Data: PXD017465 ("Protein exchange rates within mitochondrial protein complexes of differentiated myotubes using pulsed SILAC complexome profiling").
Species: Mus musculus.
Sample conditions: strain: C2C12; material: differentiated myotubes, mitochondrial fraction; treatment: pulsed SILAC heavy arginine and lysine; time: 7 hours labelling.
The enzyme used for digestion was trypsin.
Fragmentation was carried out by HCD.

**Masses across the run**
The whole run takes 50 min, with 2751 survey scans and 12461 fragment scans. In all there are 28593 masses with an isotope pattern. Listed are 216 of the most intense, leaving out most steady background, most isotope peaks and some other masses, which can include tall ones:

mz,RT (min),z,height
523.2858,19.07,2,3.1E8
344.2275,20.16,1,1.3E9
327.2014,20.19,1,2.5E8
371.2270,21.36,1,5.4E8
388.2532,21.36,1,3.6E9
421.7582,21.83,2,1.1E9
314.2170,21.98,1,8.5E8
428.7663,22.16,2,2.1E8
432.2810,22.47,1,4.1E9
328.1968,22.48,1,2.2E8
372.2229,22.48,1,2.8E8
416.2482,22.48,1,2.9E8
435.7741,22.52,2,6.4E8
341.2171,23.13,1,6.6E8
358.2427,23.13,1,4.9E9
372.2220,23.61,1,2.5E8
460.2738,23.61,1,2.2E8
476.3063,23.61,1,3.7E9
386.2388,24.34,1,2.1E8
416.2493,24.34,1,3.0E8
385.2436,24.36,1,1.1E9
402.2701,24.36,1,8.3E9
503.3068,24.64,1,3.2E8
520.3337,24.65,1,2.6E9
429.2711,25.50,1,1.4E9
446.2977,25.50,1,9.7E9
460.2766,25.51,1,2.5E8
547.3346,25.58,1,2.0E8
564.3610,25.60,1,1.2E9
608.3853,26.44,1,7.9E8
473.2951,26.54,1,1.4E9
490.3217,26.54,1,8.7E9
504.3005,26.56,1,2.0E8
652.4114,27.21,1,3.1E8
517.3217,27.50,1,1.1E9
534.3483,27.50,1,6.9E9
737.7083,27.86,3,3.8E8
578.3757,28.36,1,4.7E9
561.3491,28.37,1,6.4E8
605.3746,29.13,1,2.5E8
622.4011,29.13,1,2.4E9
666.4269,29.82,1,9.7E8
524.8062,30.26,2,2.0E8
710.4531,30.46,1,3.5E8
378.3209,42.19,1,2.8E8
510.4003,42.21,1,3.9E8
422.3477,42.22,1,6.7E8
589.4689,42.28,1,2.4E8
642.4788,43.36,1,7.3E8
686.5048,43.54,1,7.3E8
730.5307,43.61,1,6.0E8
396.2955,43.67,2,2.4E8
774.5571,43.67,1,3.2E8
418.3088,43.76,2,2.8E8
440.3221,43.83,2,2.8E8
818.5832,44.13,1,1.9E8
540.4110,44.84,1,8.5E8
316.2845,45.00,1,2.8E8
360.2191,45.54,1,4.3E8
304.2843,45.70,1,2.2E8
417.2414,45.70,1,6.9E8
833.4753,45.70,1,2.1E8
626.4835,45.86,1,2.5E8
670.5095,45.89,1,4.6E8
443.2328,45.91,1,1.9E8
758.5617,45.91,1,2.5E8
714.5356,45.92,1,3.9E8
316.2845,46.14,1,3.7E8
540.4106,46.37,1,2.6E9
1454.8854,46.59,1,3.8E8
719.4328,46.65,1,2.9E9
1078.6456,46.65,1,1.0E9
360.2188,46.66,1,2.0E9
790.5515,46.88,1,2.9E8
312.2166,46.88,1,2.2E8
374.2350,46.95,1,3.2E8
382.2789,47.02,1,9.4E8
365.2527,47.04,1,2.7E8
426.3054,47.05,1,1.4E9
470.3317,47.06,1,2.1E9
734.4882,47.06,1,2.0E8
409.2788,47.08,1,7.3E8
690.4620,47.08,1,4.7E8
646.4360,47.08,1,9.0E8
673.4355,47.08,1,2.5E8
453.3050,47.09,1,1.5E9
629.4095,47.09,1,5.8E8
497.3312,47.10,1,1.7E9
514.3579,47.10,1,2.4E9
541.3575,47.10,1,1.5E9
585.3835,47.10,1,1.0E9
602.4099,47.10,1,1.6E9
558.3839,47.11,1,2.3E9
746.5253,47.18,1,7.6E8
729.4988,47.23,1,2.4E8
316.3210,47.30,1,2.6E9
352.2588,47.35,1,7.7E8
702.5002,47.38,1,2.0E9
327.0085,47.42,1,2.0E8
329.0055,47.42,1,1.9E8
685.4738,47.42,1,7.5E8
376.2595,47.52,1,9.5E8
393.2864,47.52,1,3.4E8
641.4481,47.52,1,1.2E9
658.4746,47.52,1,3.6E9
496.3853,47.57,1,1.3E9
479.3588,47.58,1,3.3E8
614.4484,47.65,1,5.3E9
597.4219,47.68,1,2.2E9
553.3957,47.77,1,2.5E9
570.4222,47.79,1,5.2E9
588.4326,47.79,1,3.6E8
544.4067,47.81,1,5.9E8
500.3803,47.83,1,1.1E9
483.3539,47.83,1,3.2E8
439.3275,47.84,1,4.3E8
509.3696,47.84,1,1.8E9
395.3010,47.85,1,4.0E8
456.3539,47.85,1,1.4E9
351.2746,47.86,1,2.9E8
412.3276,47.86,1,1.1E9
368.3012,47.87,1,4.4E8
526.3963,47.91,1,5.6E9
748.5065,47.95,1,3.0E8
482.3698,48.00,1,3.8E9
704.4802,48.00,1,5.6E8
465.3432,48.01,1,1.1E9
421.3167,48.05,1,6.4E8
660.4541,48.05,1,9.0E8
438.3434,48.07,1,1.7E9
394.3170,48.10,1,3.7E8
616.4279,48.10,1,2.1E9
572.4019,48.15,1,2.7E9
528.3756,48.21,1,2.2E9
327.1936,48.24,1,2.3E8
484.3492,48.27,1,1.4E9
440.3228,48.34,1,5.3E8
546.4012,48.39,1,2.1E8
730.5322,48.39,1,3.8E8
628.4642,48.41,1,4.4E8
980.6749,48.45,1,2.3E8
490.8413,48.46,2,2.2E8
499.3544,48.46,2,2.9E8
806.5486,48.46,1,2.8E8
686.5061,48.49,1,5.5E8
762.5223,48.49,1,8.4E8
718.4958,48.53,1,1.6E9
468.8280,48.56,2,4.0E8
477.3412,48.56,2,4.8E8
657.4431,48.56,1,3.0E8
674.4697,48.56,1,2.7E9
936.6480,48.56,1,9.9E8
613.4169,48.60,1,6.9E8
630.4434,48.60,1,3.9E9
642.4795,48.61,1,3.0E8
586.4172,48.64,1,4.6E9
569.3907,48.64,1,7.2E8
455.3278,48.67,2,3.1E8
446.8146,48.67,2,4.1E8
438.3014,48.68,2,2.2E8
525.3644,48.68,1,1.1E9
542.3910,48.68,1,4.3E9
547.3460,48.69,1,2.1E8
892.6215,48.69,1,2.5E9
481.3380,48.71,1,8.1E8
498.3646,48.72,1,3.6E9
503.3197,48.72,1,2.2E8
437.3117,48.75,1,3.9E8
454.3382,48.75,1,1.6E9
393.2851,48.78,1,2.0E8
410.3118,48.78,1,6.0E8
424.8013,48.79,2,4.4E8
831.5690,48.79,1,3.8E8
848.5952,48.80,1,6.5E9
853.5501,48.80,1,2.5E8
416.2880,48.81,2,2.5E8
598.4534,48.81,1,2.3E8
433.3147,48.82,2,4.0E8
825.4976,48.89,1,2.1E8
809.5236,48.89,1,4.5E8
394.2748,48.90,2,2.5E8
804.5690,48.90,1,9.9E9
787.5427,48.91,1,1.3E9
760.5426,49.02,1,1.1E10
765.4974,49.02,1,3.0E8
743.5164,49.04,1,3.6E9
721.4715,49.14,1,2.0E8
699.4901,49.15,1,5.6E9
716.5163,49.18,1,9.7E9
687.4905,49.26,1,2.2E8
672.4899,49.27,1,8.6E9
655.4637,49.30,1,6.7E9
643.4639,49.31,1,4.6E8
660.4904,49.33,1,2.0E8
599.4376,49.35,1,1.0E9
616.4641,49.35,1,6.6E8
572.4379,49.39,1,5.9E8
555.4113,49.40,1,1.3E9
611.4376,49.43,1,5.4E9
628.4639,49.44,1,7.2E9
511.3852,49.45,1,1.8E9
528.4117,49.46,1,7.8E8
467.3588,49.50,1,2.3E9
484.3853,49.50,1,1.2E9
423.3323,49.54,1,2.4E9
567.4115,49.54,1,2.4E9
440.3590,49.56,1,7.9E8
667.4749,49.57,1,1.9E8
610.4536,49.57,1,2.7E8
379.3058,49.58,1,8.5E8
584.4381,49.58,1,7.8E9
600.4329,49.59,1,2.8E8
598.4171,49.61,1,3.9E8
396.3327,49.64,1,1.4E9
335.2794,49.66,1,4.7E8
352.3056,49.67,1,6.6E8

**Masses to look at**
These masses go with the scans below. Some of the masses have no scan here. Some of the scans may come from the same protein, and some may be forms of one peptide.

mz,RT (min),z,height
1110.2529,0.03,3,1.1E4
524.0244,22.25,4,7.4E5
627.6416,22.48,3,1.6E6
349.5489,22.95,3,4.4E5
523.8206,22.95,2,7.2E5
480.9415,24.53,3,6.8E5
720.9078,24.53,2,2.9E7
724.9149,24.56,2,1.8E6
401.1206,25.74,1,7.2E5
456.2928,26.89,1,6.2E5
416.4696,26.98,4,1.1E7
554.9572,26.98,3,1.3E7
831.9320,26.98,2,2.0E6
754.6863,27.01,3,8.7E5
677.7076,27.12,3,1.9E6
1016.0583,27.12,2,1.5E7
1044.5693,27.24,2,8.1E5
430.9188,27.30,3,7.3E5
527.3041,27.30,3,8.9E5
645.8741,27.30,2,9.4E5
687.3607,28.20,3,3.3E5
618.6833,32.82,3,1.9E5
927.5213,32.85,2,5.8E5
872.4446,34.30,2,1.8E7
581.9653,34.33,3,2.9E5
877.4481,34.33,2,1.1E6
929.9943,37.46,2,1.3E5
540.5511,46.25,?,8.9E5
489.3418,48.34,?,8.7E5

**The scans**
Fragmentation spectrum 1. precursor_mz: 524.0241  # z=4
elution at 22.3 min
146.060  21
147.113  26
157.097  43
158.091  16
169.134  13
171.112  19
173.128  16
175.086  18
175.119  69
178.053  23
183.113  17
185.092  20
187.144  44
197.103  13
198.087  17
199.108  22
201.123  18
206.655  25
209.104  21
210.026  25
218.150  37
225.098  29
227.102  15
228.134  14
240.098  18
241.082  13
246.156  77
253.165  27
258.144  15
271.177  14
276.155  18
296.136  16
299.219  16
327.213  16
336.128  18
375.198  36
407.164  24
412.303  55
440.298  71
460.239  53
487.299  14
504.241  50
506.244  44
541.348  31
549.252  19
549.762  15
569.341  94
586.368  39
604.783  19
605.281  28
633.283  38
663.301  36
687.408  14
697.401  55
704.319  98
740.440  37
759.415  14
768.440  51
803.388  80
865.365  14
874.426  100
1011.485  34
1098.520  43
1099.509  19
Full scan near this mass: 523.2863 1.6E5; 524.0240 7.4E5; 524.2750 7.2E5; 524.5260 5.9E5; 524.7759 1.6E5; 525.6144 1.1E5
Identified fragments: 158.09 = y1-NH3 | 171.11 = internal-GI | 175.12 = y1 | 197.10 = internal-SH-CO | 209.10 = internal-HA | 225.10 = internal-SH | 228.13 = internal-VQ | 246.16 = y2 | 253.17 = b2-NH3 | 296.14 = internal-SHA | 299.22 = a3 | 327.21 = b3 | 375.20 = y3 | 412.30 = a4 | 440.30 = b4 | 504.24 = y4 | 506.24 = y9++ | 541.35 = a5 | 549.76 = y10++ | 569.34 = b5 | 604.78 = y11-H2O++ | 605.28 = y11-NH3++ | 633.28 = y5 | 697.40 = b6 | 704.32 = y6 | 740.44 = a7 | 768.44 = b7 | 803.39 = y7 | 874.43 = y8 | 1011.49 = y9 | 1098.52 = y10
Candidate sequences:
* LRGIEQAVQSHAVAEEEAR | 99%
From: MICOS complex subunit Mic60 (Immt, Q8CAQ8)

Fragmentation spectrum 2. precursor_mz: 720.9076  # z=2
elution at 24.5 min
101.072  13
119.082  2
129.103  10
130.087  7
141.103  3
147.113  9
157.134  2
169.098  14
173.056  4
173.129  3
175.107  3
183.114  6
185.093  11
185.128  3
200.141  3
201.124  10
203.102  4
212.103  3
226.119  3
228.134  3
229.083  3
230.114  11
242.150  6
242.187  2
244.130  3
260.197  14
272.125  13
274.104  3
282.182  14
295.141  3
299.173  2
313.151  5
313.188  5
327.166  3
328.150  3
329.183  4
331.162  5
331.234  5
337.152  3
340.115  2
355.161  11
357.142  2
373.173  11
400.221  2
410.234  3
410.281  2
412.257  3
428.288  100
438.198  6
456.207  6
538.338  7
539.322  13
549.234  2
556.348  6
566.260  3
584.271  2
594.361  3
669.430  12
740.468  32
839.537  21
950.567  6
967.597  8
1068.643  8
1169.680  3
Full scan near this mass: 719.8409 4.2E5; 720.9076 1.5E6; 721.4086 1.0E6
Identified fragments: 101.07 = imm(Q) | 129.10 = y1-H2O | 130.09 = y1-NH3 | 141.10 = internal-PA-CO | 147.11 = y1 | 157.13 = internal-AL-CO | 169.10 = internal-PA | 173.06 = b2 | 173.13 = internal-VT-CO | 175.11 = internal-TT-CO | 183.11 = internal-VT-H2O | 185.09 = internal-TT-H2O | 185.13 = internal-AL | 200.14 = internal-QV-CO | 201.12 = internal-VT | 203.10 = internal-TT | 212.10 = internal-TQ-H2O | 226.12 = internal-QP | 228.13 = internal-QV | 230.11 = internal-TQ | 242.15 = internal-LQ | 242.19 = y2-H2O | 244.13 = a3 | 260.20 = y2 | 272.13 = b3 | 282.18 = internal-PAL | 299.17 = internal-QVA | 313.15 = internal-TTQ-H2O | 313.19 = internal-ALQ | 329.18 = internal-TQV | 331.16 = internal-TTQ | 331.23 = y3 | 355.16 = b4-H2O | 373.17 = b4 | 400.22 = internal-TQVA | 412.26 = internal-QVAL | 428.29 = y4 | 456.21 = b5-H2O | 539.32 = y5-NH3 | 556.35 = y5 | 584.27 = b6-H2O | 669.43 = y6 | 740.47 = y7 | 839.54 = y8 | 950.57 = y9-NH3 | 967.60 = y9 | 1068.64 = y10
Candidate sequences:
* GDVTTQVALQPALK | 99%
From: Superoxide dismutase [Mn], mitochondrial (Sod2, P09671)

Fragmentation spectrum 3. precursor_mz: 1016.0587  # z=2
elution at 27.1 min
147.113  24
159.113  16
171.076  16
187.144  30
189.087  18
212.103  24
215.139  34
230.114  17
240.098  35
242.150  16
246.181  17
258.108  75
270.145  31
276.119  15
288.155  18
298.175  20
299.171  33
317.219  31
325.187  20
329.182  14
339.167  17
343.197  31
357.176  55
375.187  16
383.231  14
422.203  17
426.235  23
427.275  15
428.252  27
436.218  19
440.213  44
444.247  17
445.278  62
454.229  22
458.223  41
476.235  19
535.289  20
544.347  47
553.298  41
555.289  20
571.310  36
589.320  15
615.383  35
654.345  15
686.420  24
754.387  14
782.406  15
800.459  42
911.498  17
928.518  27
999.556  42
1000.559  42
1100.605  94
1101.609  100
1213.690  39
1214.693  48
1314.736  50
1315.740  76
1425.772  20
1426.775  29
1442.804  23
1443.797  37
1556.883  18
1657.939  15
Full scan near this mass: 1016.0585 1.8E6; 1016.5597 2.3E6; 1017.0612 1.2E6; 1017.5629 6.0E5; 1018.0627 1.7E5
Identified fragments: 147.11 = y1 | 171.08 = b2-H2O | 187.14 = internal-TL-CO | 189.09 = b2 | 212.10 = internal-QT-H2O | 215.14 = internal-TL | 230.11 = internal-QT | 242.15 = internal-LQ | 246.18 = y2 | 258.11 = b3-H2O | 270.15 = internal-SVT-H2O | 276.12 = b3 | 288.16 = internal-SVT | 299.17 = internal-AVQ | 317.22 = y3 | 325.19 = internal-TLQ-H2O | 343.20 = internal-TLQ | 357.18 = b4-H2O | 375.19 = b4 | 428.25 = y4-NH3 | 444.25 = internal-TLQT | 445.28 = y4 | 458.22 = b5-H2O | 476.24 = b5 | 544.35 = y5 | 571.31 = b6-H2O | 589.32 = b6 | 615.38 = y6 | 686.42 = y7 | 800.46 = y8 | 911.50 = y9-NH3 | 928.52 = y9 | 999.56 = y10 | 1000.56 = y10 13C | 1100.61 = y11 | 1101.61 = y11 13C | 1213.69 = y12 | 1214.69 = y12 13C | 1314.74 = y13 | 1315.74 = y13 13C | 1425.77 = y14-NH3 | 1426.78 = y14-NH3 13C | 1442.80 = y14 | 1443.80 = y14 13C
Candidate sequences:
* TSSVTLQTITAQNAAVQAVK | 99%
From: MICOS complex subunit Mic60 (Immt, Q8CAQ8)

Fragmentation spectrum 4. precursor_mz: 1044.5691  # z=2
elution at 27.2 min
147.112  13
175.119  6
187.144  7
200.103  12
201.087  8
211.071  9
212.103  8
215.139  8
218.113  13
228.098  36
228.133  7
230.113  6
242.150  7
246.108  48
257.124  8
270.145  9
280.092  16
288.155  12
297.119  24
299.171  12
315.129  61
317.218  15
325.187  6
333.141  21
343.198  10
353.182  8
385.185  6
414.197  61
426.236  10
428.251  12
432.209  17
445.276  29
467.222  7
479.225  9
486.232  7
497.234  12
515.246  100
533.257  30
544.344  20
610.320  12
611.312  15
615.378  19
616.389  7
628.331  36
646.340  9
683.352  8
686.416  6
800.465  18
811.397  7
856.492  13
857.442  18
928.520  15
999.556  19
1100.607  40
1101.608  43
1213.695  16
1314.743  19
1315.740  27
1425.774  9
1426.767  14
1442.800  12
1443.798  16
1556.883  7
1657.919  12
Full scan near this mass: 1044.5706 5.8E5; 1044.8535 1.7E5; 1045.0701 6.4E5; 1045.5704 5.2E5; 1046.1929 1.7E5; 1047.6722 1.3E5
Compared with scan 3, this peptide measures about 57.02 Da heavier. Shared peaks include scan 3's y7, y8, y9, y10, y11, y12, y13 and y14. Shifted by that mass: scan 3's b2 to 246.11, b3 to 333.14, b4 to 432.21, b5 to 533.26, b6 to 646.34.
Identified fragments: 147.11 = y1 | 187.14 = internal-TL-CO | 200.10 = internal-AQ | 212.10 = internal-QT-H2O | 215.14 = internal-TL | 218.11 = a2 | 228.10 = b2-H2O | 228.13 = internal-VQ | 230.11 = internal-QT | 242.15 = internal-LQ | 246.11 = b2 | 257.12 = internal-NAA | 270.15 = internal-SVT-H2O | 288.16 = internal-SVT | 299.17 = internal-AVQ | 315.13 = b3-H2O | 317.22 = y3 | 325.19 = internal-TLQ-H2O | 333.14 = b3 | 343.20 = internal-TLQ | 385.19 = internal-AQNA | 414.20 = b4-H2O | 428.25 = y4-NH3 | 432.21 = b4 | 445.28 = y4 | 515.25 = b5-H2O | 533.26 = b5 | 544.34 = y5 | 615.38 = y6 | 628.33 = b6-H2O | 646.34 = b6 | 686.42 = y7 | 800.47 = y8 | 857.44 = b8-H2O | 928.52 = y9 | 999.56 = y10 | 1100.61 = y11 | 1101.61 = y11 13C | 1213.70 = y12 | 1314.74 = y13 | 1315.74 = y13 13C | 1425.77 = y14-NH3 | 1426.77 = y14-NH3 13C | 1442.80 = y14 | 1443.80 = y14 13C
Candidate sequences:
* (cam)-TSSVTLQTITAQNAAVQAVK | 75%
From: MICOS complex subunit Mic60 (Immt, Q8CAQ8), if the peptide is right

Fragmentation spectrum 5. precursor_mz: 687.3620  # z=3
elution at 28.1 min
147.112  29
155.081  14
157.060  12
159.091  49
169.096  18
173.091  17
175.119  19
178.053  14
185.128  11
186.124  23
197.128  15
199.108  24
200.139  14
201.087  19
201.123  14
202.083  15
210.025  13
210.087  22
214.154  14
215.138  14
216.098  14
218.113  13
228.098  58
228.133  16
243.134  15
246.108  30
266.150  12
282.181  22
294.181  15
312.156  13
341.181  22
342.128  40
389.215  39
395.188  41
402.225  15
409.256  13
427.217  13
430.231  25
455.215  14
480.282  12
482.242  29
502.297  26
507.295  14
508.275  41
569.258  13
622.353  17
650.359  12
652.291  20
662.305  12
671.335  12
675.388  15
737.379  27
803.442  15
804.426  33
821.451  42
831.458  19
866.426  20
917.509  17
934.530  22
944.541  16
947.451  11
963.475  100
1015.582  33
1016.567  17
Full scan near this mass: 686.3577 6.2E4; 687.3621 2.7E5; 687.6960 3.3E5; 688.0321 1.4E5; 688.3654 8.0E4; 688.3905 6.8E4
Identified fragments: 147.11 = y1 | 214.15 = a2 | 266.15 = internal-PPA | 294.18 = y2 | 342.13 = internal-PED | 395.19 = internal-PPAE | 402.23 = b7-H2O++ | 409.26 = b3-H2O | 455.22 = internal-PEDI | 482.24 = y8++ | 507.30 = b4-NH3 | 508.28 = internal-PPAEL | 569.26 = internal-PEDIN | 622.35 = y5 | 671.34 = internal-PPAELY | 675.39 = b6-NH3 | 737.38 = y6 | 803.44 = b7-H2O | 804.43 = b7-NH3 | 821.45 = b7 | 866.43 = y7 | 917.51 = b8-NH3 | 934.53 = b8 | 963.48 = y8
Candidate sequences:
* QLK(cam)PPAELYPEDINTFK | 35%
* (cam)-QLKPPAELYPEDINTFK | 30%
From: MICOS complex subunit Mic60 (Immt, Q8CAQ8), if the peptide is right

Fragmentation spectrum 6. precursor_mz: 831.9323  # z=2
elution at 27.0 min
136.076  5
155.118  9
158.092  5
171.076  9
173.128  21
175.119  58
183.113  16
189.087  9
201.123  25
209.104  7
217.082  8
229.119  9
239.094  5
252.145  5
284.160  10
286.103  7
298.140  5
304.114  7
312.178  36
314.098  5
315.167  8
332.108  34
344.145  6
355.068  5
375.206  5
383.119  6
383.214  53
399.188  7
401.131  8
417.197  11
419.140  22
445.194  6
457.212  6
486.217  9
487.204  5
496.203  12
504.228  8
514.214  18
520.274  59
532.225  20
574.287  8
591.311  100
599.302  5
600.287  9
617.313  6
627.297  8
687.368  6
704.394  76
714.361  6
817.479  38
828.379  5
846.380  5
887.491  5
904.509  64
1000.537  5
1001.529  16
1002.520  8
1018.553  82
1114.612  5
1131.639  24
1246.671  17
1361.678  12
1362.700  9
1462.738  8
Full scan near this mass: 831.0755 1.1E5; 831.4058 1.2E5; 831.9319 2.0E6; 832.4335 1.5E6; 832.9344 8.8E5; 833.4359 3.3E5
Identified fragments: 158.09 = y1-NH3 | 171.08 = internal-ST-H2O | 173.13 = a2 | 175.12 = y1 | 183.11 = b2-H2O | 189.09 = internal-ST | 201.12 = b2 | 209.10 = internal-AH | 217.08 = internal-TD | 229.12 = internal-DL | 284.16 = b3-H2O | 286.10 = internal-STD-H2O | 304.11 = internal-STD | 312.18 = y2 | 314.10 = internal-TDD-H2O | 315.17 = internal-LNS | 332.11 = internal-TDD | 344.15 = internal-DDL | 383.21 = y3 | 399.19 = b4-H2O | 417.20 = b4 | 419.14 = internal-STDD | 445.19 = internal-TDDL | 504.23 = a5 | 514.21 = b5-H2O | 520.27 = y4 | 532.23 = b5 | 574.29 = y5-NH3 | 591.31 = y5 | 627.30 = b6-H2O | 687.37 = y6-NH3 | 704.39 = y6 | 817.48 = y7 | 828.38 = b8-H2O | 846.38 = b8 | 887.49 = y8-NH3 | 904.51 = y8 | 1000.54 = y9-H2O | 1001.53 = y9-NH3 | 1018.55 = y9 | 1114.61 = y10-NH3 | 1131.64 = y10 | 1246.67 = y11 | 1462.74 = y13
Candidate sequences:
* LSTDDLNSLIAHAHR | 99%
From: MICOS complex subunit Mic60 (Immt, Q8CAQ8)

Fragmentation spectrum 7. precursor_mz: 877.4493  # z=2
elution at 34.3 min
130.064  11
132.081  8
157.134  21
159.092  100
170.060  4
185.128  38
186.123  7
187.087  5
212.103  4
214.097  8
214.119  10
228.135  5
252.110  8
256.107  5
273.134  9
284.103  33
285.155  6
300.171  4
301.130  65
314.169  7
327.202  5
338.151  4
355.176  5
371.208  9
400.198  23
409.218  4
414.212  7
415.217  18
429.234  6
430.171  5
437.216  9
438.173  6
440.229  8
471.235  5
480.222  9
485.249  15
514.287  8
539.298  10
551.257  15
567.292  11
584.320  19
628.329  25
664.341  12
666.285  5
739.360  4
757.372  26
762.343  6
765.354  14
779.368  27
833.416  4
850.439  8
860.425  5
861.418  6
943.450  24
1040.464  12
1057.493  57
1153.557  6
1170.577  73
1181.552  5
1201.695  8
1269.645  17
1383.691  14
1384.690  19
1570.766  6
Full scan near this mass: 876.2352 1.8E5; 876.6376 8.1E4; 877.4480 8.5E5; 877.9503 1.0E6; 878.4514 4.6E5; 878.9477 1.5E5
Identified fragments: 157.13 = a2 | 159.09 = imm(W) | 185.13 = b2 | 186.12 = internal-NV-CO | 214.12 = internal-NV | 228.14 = internal-IN | 273.13 = internal-WN-CO | 300.17 = internal-IW | 301.13 = internal-WN | 314.17 = y2 | 327.20 = internal-NVI | 371.21 = b3 | 400.20 = internal-WNV | 414.21 = internal-IWN | 415.22 = y3 | 430.17 = internal-NWE | 485.25 = b4 | 514.29 = y4 | 567.29 = b5-NH3 | 584.32 = b5 | 628.33 = y5 | 739.36 = y6-H2O | 757.37 = y6 | 833.42 = y13-NH3++ | 943.45 = y7 | 1040.46 = y8-NH3 | 1057.49 = y8 | 1153.56 = y9-NH3 | 1170.58 = y9 | 1269.65 = y10 | 1383.69 = y11 | 1384.69 = y11 13C
Candidate sequences:
* AIWNVINWENVTER(+10) | 99%
From: Superoxide dismutase [Mn], mitochondrial (Sod2, P09671)

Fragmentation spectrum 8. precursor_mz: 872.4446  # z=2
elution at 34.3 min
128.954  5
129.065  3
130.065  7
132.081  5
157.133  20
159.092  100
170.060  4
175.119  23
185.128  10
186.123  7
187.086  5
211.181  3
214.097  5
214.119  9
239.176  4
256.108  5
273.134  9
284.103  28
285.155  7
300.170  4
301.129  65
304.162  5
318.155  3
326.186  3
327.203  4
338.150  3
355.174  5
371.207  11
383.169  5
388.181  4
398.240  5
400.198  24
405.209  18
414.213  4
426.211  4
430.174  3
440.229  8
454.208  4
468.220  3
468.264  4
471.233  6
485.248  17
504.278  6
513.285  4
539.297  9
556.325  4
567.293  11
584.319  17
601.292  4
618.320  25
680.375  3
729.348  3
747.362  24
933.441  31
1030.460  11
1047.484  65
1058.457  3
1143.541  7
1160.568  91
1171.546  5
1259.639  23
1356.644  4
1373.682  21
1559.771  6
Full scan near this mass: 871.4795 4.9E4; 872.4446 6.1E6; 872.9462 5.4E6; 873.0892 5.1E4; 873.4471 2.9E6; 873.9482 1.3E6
Relative to scan 7, this peptide measures about 10.01 Da lighter. The peaks in common include that scan's b2, b3, b4 and b5. Shifted by that mass: that scan's y2 to 304.16, y3 to 405.21, y4 to 504.28, y5 to 618.32, y6 to 747.36.
Identified fragments: 157.13 = a2 | 159.09 = imm(W) | 175.12 = y1 | 185.13 = b2 | 186.12 = internal-NV-CO | 214.12 = internal-NV | 273.13 = internal-WN-CO | 300.17 = internal-IW | 301.13 = internal-WN | 304.16 = y2 | 327.20 = internal-NVI | 371.21 = b3 | 388.18 = y3-NH3 | 400.20 = internal-WNV | 405.21 = y3 | 414.21 = internal-IWN | 430.17 = internal-NWE | 468.22 = b4-NH3 | 485.25 = b4 | 504.28 = y4 | 513.29 = internal-IWNV | 556.33 = a5 | 567.29 = b5-NH3 | 584.32 = b5 | 601.29 = y5-NH3 | 618.32 = y5 | 680.38 = b6-NH3 | 729.35 = y6-H2O | 747.36 = y6 | 933.44 = y7 | 1030.46 = y8-NH3 | 1047.48 = y8 | 1143.54 = y9-NH3 | 1160.57 = y9 | 1259.64 = y10 | 1356.64 = y11-NH3 | 1373.68 = y11 | 1559.77 = y12
Candidate sequences:
* AIWNVINWENVTER | 99%
From: Superoxide dismutase [Mn], mitochondrial (Sod2, P09671)

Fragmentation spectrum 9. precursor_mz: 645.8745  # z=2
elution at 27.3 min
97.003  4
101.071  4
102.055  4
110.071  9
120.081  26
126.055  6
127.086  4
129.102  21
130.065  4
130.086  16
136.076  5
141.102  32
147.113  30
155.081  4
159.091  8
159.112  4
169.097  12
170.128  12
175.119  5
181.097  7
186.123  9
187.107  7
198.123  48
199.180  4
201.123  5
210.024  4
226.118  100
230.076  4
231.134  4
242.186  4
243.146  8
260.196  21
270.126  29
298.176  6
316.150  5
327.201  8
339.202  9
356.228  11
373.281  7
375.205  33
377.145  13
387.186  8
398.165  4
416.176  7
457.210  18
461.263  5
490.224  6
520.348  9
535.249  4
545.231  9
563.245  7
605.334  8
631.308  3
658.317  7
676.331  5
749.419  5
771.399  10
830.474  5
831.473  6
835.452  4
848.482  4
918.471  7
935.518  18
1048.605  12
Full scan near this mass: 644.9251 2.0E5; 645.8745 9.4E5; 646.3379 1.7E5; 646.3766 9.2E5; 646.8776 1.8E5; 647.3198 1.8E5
Identified fragments: 129.10 = y1-H2O | 130.09 = y1-NH3 | 136.08 = imm(Y) | 147.11 = y1 | 226.12 = b2-NH3 | 242.19 = y2-H2O | 243.15 = b2 | 260.20 = y2 | 339.20 = b3-NH3 | 356.23 = b3 | 373.28 = y3 | 918.47 = b8 | 935.52 = y8 | 1048.61 = y9
Candidate sequences:
* KNLAYVDNILK | 99%
From: Serine/threonine-protein kinase N2 (Pkn2, Q8BWW9)

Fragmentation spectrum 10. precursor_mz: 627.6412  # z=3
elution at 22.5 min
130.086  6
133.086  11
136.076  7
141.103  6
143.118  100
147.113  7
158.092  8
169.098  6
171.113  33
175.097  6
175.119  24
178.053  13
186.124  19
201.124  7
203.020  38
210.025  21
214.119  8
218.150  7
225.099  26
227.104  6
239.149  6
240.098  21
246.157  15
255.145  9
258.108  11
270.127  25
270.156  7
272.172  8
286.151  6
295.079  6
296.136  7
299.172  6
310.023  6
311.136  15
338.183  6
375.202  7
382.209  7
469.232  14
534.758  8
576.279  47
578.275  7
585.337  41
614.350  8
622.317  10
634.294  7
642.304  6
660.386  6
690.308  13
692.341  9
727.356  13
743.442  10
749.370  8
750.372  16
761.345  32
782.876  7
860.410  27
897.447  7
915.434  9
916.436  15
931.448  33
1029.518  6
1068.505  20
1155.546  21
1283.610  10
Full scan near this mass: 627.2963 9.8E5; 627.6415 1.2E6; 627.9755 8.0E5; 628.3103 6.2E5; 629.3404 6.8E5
Identified fragments: 143.12 = a2 | 158.09 = y1-NH3 | 171.11 = b2 | 175.12 = y1 | 225.10 = internal-SH | 240.10 = internal-EQ-H2O | 246.16 = y2 | 258.11 = internal-EQ | 296.14 = internal-SHA | 299.17 = internal-QAV | 375.20 = y3 | 534.76 = y9++ | 578.28 = y10++ | 642.30 = y11++ | 690.31 = y5 | 727.36 = y13++ | 761.35 = y6 | 782.88 = y14-NH3++ | 860.41 = y7 | 931.45 = y8 | 1068.51 = y9 | 1155.55 = y10 | 1283.61 = y11
Candidate sequences:
* GIEQAVQSHAVAEE(cam)EAR | 35%
* GIEQAVQSHAVAE(cam)EEAR | 35%
From: MICOS complex subunit Mic60 (Immt, Q8CAQ8), if the peptide is right

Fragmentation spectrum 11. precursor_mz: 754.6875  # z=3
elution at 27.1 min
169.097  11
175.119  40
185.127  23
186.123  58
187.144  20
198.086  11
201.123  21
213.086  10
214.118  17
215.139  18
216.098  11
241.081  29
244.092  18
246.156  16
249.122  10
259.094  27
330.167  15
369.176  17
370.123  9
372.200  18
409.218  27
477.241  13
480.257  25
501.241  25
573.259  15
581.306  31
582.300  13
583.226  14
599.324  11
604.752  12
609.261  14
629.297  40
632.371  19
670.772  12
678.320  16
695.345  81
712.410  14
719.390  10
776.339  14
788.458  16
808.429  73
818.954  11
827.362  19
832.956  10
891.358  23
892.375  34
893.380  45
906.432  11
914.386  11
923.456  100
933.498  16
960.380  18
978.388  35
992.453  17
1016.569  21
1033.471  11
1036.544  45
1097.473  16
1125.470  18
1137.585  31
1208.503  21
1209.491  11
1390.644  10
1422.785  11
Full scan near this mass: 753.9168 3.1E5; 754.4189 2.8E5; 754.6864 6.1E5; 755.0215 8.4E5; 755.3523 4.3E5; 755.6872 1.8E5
Identified fragments: 175.12 = y1 | 187.14 = internal-TL-CO | 198.09 = internal-SQ-H2O | 215.14 = internal-TL | 216.10 = internal-SQ | 246.16 = y2 | 249.12 = internal-FT | 330.17 = internal-TLD | 372.20 = b3 | 409.22 = y3 | 480.26 = y4 | 501.24 = b4 | 581.31 = y5 | 604.75 = b10-H2O++ | 629.30 = b5 | 678.32 = y6-NH3 | 695.35 = y6 | 776.34 = b6 | 808.43 = y7 | 827.36 = b7-CH4SO | 891.36 = b7 | 906.43 = y8-NH3 | 923.46 = y8 | 960.38 = b8-H2O | 978.39 = b8 | 1036.54 = y9 | 1097.47 = a9 | 1125.47 = b9 | 1137.59 = y10 | 1208.50 = b10-H2O | 1209.49 = b10-NH3
Candidate sequences:
* RSQEQM(ox)DSFTLDINTAYAR | 99%
From: MICOS complex subunit Mic60 (Immt, Q8CAQ8)

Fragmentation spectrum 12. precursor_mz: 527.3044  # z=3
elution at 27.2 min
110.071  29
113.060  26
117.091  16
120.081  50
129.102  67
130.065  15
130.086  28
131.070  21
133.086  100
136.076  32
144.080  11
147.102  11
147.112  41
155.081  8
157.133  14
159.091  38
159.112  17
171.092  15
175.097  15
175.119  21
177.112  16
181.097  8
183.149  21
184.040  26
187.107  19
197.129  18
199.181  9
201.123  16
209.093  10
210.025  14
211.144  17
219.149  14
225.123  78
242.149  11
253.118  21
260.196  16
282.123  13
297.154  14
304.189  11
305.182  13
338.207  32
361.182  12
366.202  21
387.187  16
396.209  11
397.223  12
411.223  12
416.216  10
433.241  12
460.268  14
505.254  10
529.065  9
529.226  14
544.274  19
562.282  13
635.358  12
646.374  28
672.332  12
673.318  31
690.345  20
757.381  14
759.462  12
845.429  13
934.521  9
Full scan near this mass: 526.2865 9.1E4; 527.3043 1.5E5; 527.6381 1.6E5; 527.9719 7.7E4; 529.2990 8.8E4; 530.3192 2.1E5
Identified fragments: 110.07 = imm(H) | 129.10 = y1-H2O | 130.09 = y1-NH3 | 147.11 = y1 | 159.09 = imm(W) | 260.20 = y2 | 411.22 = b6++ | 460.27 = y4 | 505.25 = b4-NH3 | 635.36 = b5 | 646.37 = y6 | 759.46 = y7 | 934.52 = b7
Candidate sequences:
* KAH(cam)QLWLSVEALK | 55%
* K(cam)AHQLWLSVEALK | 10%
* (cam)-KAHQLWLSVEALK | 5%
From: MICOS complex subunit Mic60 (Immt, Q8CAQ8), if the peptide is right

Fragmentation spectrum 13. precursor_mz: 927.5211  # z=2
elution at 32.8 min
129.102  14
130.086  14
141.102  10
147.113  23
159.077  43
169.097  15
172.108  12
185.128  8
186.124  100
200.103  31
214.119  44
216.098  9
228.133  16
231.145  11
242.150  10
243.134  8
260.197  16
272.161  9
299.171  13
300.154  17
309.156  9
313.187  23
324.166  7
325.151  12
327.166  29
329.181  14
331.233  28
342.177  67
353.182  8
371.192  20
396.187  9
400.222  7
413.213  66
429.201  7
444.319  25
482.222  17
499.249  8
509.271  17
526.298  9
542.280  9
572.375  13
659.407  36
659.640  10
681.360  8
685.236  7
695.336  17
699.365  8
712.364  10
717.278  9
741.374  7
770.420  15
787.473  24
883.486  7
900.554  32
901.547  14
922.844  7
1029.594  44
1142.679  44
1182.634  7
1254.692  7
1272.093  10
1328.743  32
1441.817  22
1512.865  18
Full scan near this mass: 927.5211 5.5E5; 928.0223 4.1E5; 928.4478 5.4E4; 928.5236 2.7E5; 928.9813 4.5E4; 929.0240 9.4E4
Identified fragments: 129.10 = y1-H2O | 130.09 = y1-NH3 | 147.11 = y1 | 172.11 = internal-QA-CO | 185.13 = internal-AL | 186.12 = a2 | 200.10 = internal-QA | 214.12 = b2 | 216.10 = internal-QS | 228.13 = internal-VQ | 242.15 = internal-LQ | 243.13 = internal-IE | 260.20 = y2 | 272.16 = internal-LE(cam)-CO | 299.17 = internal-VQA | 300.15 = internal-LE(cam) | 313.19 = internal-QAL | 324.17 = b3-H2O | 325.15 = b3-NH3 | 329.18 = internal-LQS | 331.23 = y3 | 342.18 = b3 | 353.18 = internal-ALE(cam)-H2O | 371.19 = internal-ALE(cam) | 396.19 = b4-NH3 | 400.22 = internal-SQLA | 413.21 = b4 | 429.20 = internal-E(cam)IE | 444.32 = y4 | 499.25 = internal-QALE(cam) | 509.27 = b5-NH3 | 526.30 = b5 | 542.28 = internal-LE(cam)IE | 572.38 = y5 | 659.41 = y6 | 695.34 = b6-NH3 | 712.36 = b6 | 787.47 = y7 | 900.55 = y8 | 1029.59 = y9 | 1142.68 = y10 | 1328.74 = y11 | 1441.82 = y12 | 1512.87 = y13
Candidate sequences:
* NVQALE(cam)IELQSQLALK | 90%
From: Keratin, type I cytoskeletal 10 (KRT10, P13645, Homo sapiens) (or a close relative), a common contaminant

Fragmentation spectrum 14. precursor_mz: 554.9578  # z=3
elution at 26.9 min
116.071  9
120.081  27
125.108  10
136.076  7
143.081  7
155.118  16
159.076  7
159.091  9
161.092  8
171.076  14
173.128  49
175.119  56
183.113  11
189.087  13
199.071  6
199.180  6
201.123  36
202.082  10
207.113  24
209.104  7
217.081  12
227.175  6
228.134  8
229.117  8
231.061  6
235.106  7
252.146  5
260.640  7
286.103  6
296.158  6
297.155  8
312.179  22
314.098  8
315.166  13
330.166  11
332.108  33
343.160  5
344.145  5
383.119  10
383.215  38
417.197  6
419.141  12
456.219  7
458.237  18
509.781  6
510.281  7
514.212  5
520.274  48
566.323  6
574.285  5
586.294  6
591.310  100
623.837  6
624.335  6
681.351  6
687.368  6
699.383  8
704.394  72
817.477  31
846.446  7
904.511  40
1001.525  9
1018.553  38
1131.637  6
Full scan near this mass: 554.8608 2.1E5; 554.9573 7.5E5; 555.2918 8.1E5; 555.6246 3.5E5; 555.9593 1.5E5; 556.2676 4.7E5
The same neutral mass as scan 6, in a different charge state and at about the same time. The peaks in common include that scan's y3, y4, y5, y6, y7, y8, y9 and y10.
Identified fragments: 161.09 = internal-ST-CO | 171.08 = internal-ST-H2O | 173.13 = a2 | 175.12 = y1 | 183.11 = b2-H2O | 189.09 = internal-ST | 199.07 = internal-TD-H2O | 199.18 = internal-LI-CO | 201.12 = b2 | 202.08 = internal-NS | 209.10 = internal-AH | 217.08 = internal-TD | 227.18 = internal-LI | 228.13 = internal-LN | 229.12 = internal-DL | 231.06 = internal-DD | 260.64 = y4++ | 296.16 = y5++ | 297.16 = internal-LNS-H2O | 312.18 = y2 | 314.10 = internal-TDD-H2O | 315.17 = internal-LNS | 332.11 = internal-TDD | 343.16 = internal-DLN | 344.15 = internal-DDL | 383.22 = y3 | 417.20 = b4 | 419.14 = internal-STDD | 509.78 = y9++ | 510.28 = y9++ 13C | 514.21 = b5-H2O | 520.27 = y4 | 566.32 = y10++ | 574.29 = y5-NH3 | 591.31 = y5 | 623.84 = y11++ | 624.34 = y11++ 13C | 681.35 = y12++ | 687.37 = y6-NH3 | 704.39 = y6 | 817.48 = y7 | 904.51 = y8 | 1001.53 = y9-NH3 | 1018.55 = y9 | 1131.64 = y10
Candidate sequences:
* LSTDDLNSLIAHAHR | 99%
From: MICOS complex subunit Mic60 (Immt, Q8CAQ8)

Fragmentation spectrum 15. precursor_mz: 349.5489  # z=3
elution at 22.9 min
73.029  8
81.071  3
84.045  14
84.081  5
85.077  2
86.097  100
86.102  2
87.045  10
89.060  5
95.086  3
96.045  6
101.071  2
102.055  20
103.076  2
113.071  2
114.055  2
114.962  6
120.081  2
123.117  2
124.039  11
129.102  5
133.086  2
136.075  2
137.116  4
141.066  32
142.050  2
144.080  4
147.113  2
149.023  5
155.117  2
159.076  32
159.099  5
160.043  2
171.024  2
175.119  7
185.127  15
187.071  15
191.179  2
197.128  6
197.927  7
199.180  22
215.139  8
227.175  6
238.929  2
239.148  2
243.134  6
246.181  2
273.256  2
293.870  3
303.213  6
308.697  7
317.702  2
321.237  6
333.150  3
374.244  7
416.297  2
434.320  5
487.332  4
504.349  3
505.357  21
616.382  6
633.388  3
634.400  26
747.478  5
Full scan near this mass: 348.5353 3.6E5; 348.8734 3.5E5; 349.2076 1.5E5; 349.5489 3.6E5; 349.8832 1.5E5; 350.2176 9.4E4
Identified fragments: 84.05 = imm(E-H2O) | 86.10 = imm(L/I) | 102.06 = imm(E) | 159.08 = a2 | 185.13 = y1 | 187.07 = b2 | 199.18 = internal-LL-CO | 215.14 = internal-EL-CO | 227.18 = internal-LL | 243.13 = internal-EL | 308.70 = y5-H2O++ | 317.70 = y5++ | 321.24 = y2 | 374.24 = y6++ | 434.32 = y3 | 505.36 = y4 | 634.40 = y5 | 747.48 = y6
Candidate sequences:
* GELLEAIK(+8)R(+10) | 99%
From: Superoxide dismutase [Mn], mitochondrial (Sod2, P09671)

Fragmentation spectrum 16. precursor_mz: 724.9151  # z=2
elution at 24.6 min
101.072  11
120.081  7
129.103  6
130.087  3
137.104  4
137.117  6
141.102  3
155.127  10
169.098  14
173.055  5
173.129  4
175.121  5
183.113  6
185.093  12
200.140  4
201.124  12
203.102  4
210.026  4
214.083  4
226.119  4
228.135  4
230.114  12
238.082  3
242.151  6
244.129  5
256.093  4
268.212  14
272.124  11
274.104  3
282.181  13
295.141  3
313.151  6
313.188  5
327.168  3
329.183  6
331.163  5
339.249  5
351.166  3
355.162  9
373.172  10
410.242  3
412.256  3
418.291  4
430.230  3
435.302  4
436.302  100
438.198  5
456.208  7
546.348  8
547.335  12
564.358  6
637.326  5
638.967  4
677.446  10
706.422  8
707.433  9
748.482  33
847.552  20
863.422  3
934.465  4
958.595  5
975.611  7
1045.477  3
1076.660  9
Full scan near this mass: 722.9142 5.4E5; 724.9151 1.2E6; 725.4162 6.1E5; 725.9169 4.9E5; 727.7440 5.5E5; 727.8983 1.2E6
Against scan 2, the neutral mass is about 8.02 Da heavier. The peaks in common include that scan's b2, b3 and b4. Moved by the same mass: scan 2's y1 to 155.13, y2 to 268.21, y3 to 339.25, y4 to 436.30, y5 to 564.36.
Identified fragments: 101.07 = imm(Q) | 137.12 = y1-H2O | 141.10 = internal-PA-CO | 155.13 = y1 | 169.10 = internal-PA | 173.06 = b2 | 173.13 = internal-VT-CO | 183.11 = internal-VT-H2O | 185.09 = internal-TT-H2O | 200.14 = internal-QV-CO | 201.12 = internal-VT | 203.10 = internal-TT | 226.12 = internal-QP | 228.14 = internal-QV | 230.11 = internal-TQ | 242.15 = internal-LQ | 244.13 = a3 | 268.21 = y2 | 272.12 = b3 | 282.18 = internal-PAL | 313.15 = internal-TTQ-H2O | 313.19 = internal-ALQ | 329.18 = internal-TQV | 331.16 = internal-TTQ | 339.25 = y3 | 355.16 = b4-H2O | 373.17 = b4 | 410.24 = internal-ALQP | 412.26 = internal-QVAL | 418.29 = y4-H2O | 430.23 = internal-VTTQ | 436.30 = y4 | 456.21 = b5-H2O | 547.34 = y5-NH3 | 564.36 = y5 | 677.45 = y6 | 748.48 = y7 | 847.55 = y8 | 975.61 = y9 | 1076.66 = y10
Candidate sequences:
* GDVTTQVALQPALK(+8) | 99%
From: Superoxide dismutase [Mn], mitochondrial (Sod2, P09671)

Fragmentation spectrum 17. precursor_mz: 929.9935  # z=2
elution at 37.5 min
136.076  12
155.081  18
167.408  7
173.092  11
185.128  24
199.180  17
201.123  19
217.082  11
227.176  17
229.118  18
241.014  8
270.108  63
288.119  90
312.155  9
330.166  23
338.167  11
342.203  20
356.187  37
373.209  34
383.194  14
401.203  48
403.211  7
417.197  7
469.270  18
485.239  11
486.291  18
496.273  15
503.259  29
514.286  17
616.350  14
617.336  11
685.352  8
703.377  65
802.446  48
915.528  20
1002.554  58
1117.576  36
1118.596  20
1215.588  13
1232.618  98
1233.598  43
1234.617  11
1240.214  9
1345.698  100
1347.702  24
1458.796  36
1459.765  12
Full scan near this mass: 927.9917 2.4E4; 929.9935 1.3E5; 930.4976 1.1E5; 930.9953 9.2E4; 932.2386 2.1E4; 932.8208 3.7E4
Identified fragments: 155.08 = b2-H2O | 173.09 = b2 | 185.13 = y1 | 199.18 = internal-LL-CO | 201.12 = internal-SL | 217.08 = internal-TD | 227.18 = internal-LL | 229.12 = internal-DL | 270.11 = b3-H2O | 288.12 = b3 | 312.16 = internal-TDL-H2O | 330.17 = internal-TDL | 342.20 = internal-DLL | 356.19 = y3 | 373.21 = a4 | 383.19 = b4-H2O | 401.20 = b4 | 486.29 = a5 | 496.27 = b5-H2O | 503.26 = y4 | 514.29 = b5 | 616.35 = y5 | 703.38 = y6 | 802.45 = y7 | 915.53 = y8 | 1002.55 = y9 | 1117.58 = y10 | 1215.59 = y11-NH3 | 1232.62 = y11 | 1345.70 = y12 | 1458.80 = y13
Candidate sequences:
* ATDLLLDDSLVSLFGNR(+10) | 99%
From: Peroxiredoxin-5, mitochondrial (Prdx5, P99029)

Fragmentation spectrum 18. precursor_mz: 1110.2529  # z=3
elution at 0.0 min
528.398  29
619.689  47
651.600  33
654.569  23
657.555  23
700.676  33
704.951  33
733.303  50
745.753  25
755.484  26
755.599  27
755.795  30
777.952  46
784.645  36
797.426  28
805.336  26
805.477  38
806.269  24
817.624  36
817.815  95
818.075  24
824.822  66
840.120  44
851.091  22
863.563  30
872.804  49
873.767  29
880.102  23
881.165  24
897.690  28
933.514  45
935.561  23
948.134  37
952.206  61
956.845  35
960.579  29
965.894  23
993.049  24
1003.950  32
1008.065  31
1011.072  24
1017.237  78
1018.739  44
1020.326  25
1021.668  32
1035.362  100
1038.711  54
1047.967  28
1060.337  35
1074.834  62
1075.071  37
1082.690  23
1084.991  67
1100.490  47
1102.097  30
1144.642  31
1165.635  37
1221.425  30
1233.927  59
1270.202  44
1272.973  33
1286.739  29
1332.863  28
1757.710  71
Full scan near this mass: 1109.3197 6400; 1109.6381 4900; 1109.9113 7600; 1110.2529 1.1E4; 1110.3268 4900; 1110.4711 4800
Identified fragments: 797.43 = b7 | 1102.10 = y21++
Candidate sequences:
* ASLDR(+10)PFTDLESAFYSIVGLSSLGVQVPDVK(+8) | 45%
* SLYTANPLPVATTGVDLDVTLPGEGGKDRPFK | 10%
From: Dolichyl-diphosphooligosaccharide--protein glycosyltransferase subunit 2 (Rpn2, Q9DBG6), if the peptide is right

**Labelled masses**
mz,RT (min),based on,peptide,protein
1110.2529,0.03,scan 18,ASLDR(+10)PFTDLESAFYSIVGLSSLGVQVPDVK(+8) (only a guess),"Rpn2, if the peptide is right"
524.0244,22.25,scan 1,LRGIEQAVQSHAVAEEEAR,Immt
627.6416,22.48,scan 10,GIEQAVQSHAVAEE(cam)EAR (only a guess),"Immt, if the peptide is right"
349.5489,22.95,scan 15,GELLEAIK(+8)R(+10),Sod2
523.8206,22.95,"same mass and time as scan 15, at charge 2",GELLEAIK(+8)R(+10),Sod2
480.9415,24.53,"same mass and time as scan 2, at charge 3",GDVTTQVALQPALK,Sod2
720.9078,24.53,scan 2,GDVTTQVALQPALK,Sod2
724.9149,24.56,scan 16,GDVTTQVALQPALK(+8),Sod2
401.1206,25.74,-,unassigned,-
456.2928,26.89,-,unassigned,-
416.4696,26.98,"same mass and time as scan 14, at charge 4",LSTDDLNSLIAHAHR,Immt
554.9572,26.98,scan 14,LSTDDLNSLIAHAHR,Immt
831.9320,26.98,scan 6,LSTDDLNSLIAHAHR,Immt
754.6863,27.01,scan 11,RSQEQM(ox)DSFTLDINTAYAR,Immt
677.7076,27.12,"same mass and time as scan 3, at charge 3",TSSVTLQTITAQNAAVQAVK,Immt
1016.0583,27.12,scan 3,TSSVTLQTITAQNAAVQAVK,Immt
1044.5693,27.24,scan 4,(cam)-TSSVTLQTITAQNAAVQAVK (uncertain),"Immt, if the peptide is right"
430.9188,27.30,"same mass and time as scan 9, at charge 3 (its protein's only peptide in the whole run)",KNLAYVDNILK,Pkn2 (rests on one peptide)
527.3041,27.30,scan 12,KAH(cam)QLWLSVEALK (uncertain),"Immt, if the peptide is right"
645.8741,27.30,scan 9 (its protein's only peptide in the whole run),KNLAYVDNILK,Pkn2 (rests on one peptide)
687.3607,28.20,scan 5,QLK(cam)PPAELYPEDINTFK (only a guess),"Immt, if the peptide is right"
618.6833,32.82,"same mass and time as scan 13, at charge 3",NVQALE(cam)IELQSQLALK,"KRT10 of Homo sapiens (or a close relative), a contaminant"
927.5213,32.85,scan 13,NVQALE(cam)IELQSQLALK,"KRT10 of Homo sapiens (or a close relative), a contaminant"
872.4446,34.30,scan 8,AIWNVINWENVTER,Sod2
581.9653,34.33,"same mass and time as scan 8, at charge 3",AIWNVINWENVTER,Sod2
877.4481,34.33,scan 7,AIWNVINWENVTER(+10),Sod2
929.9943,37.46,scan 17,ATDLLLDDSLVSLFGNR(+10),Prdx5
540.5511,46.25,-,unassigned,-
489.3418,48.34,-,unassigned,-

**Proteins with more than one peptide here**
- Scans 1, 3, 6, 11 and 14: 4 peptides of MICOS complex subunit Mic60 (Immt, Q8CAQ8). These scans cover residues 230-249, 395-409 and 526-563 of its 757 residues. Scans 4, 5, 10 and 12 may belong here too.
- Scans 2, 7, 8, 15 and 16: 3 peptides of Superoxide dismutase [Mn], mitochondrial (Sod2, P09671). These scans cover residues 76-89, 115-123 and 203-216 of its 222 residues.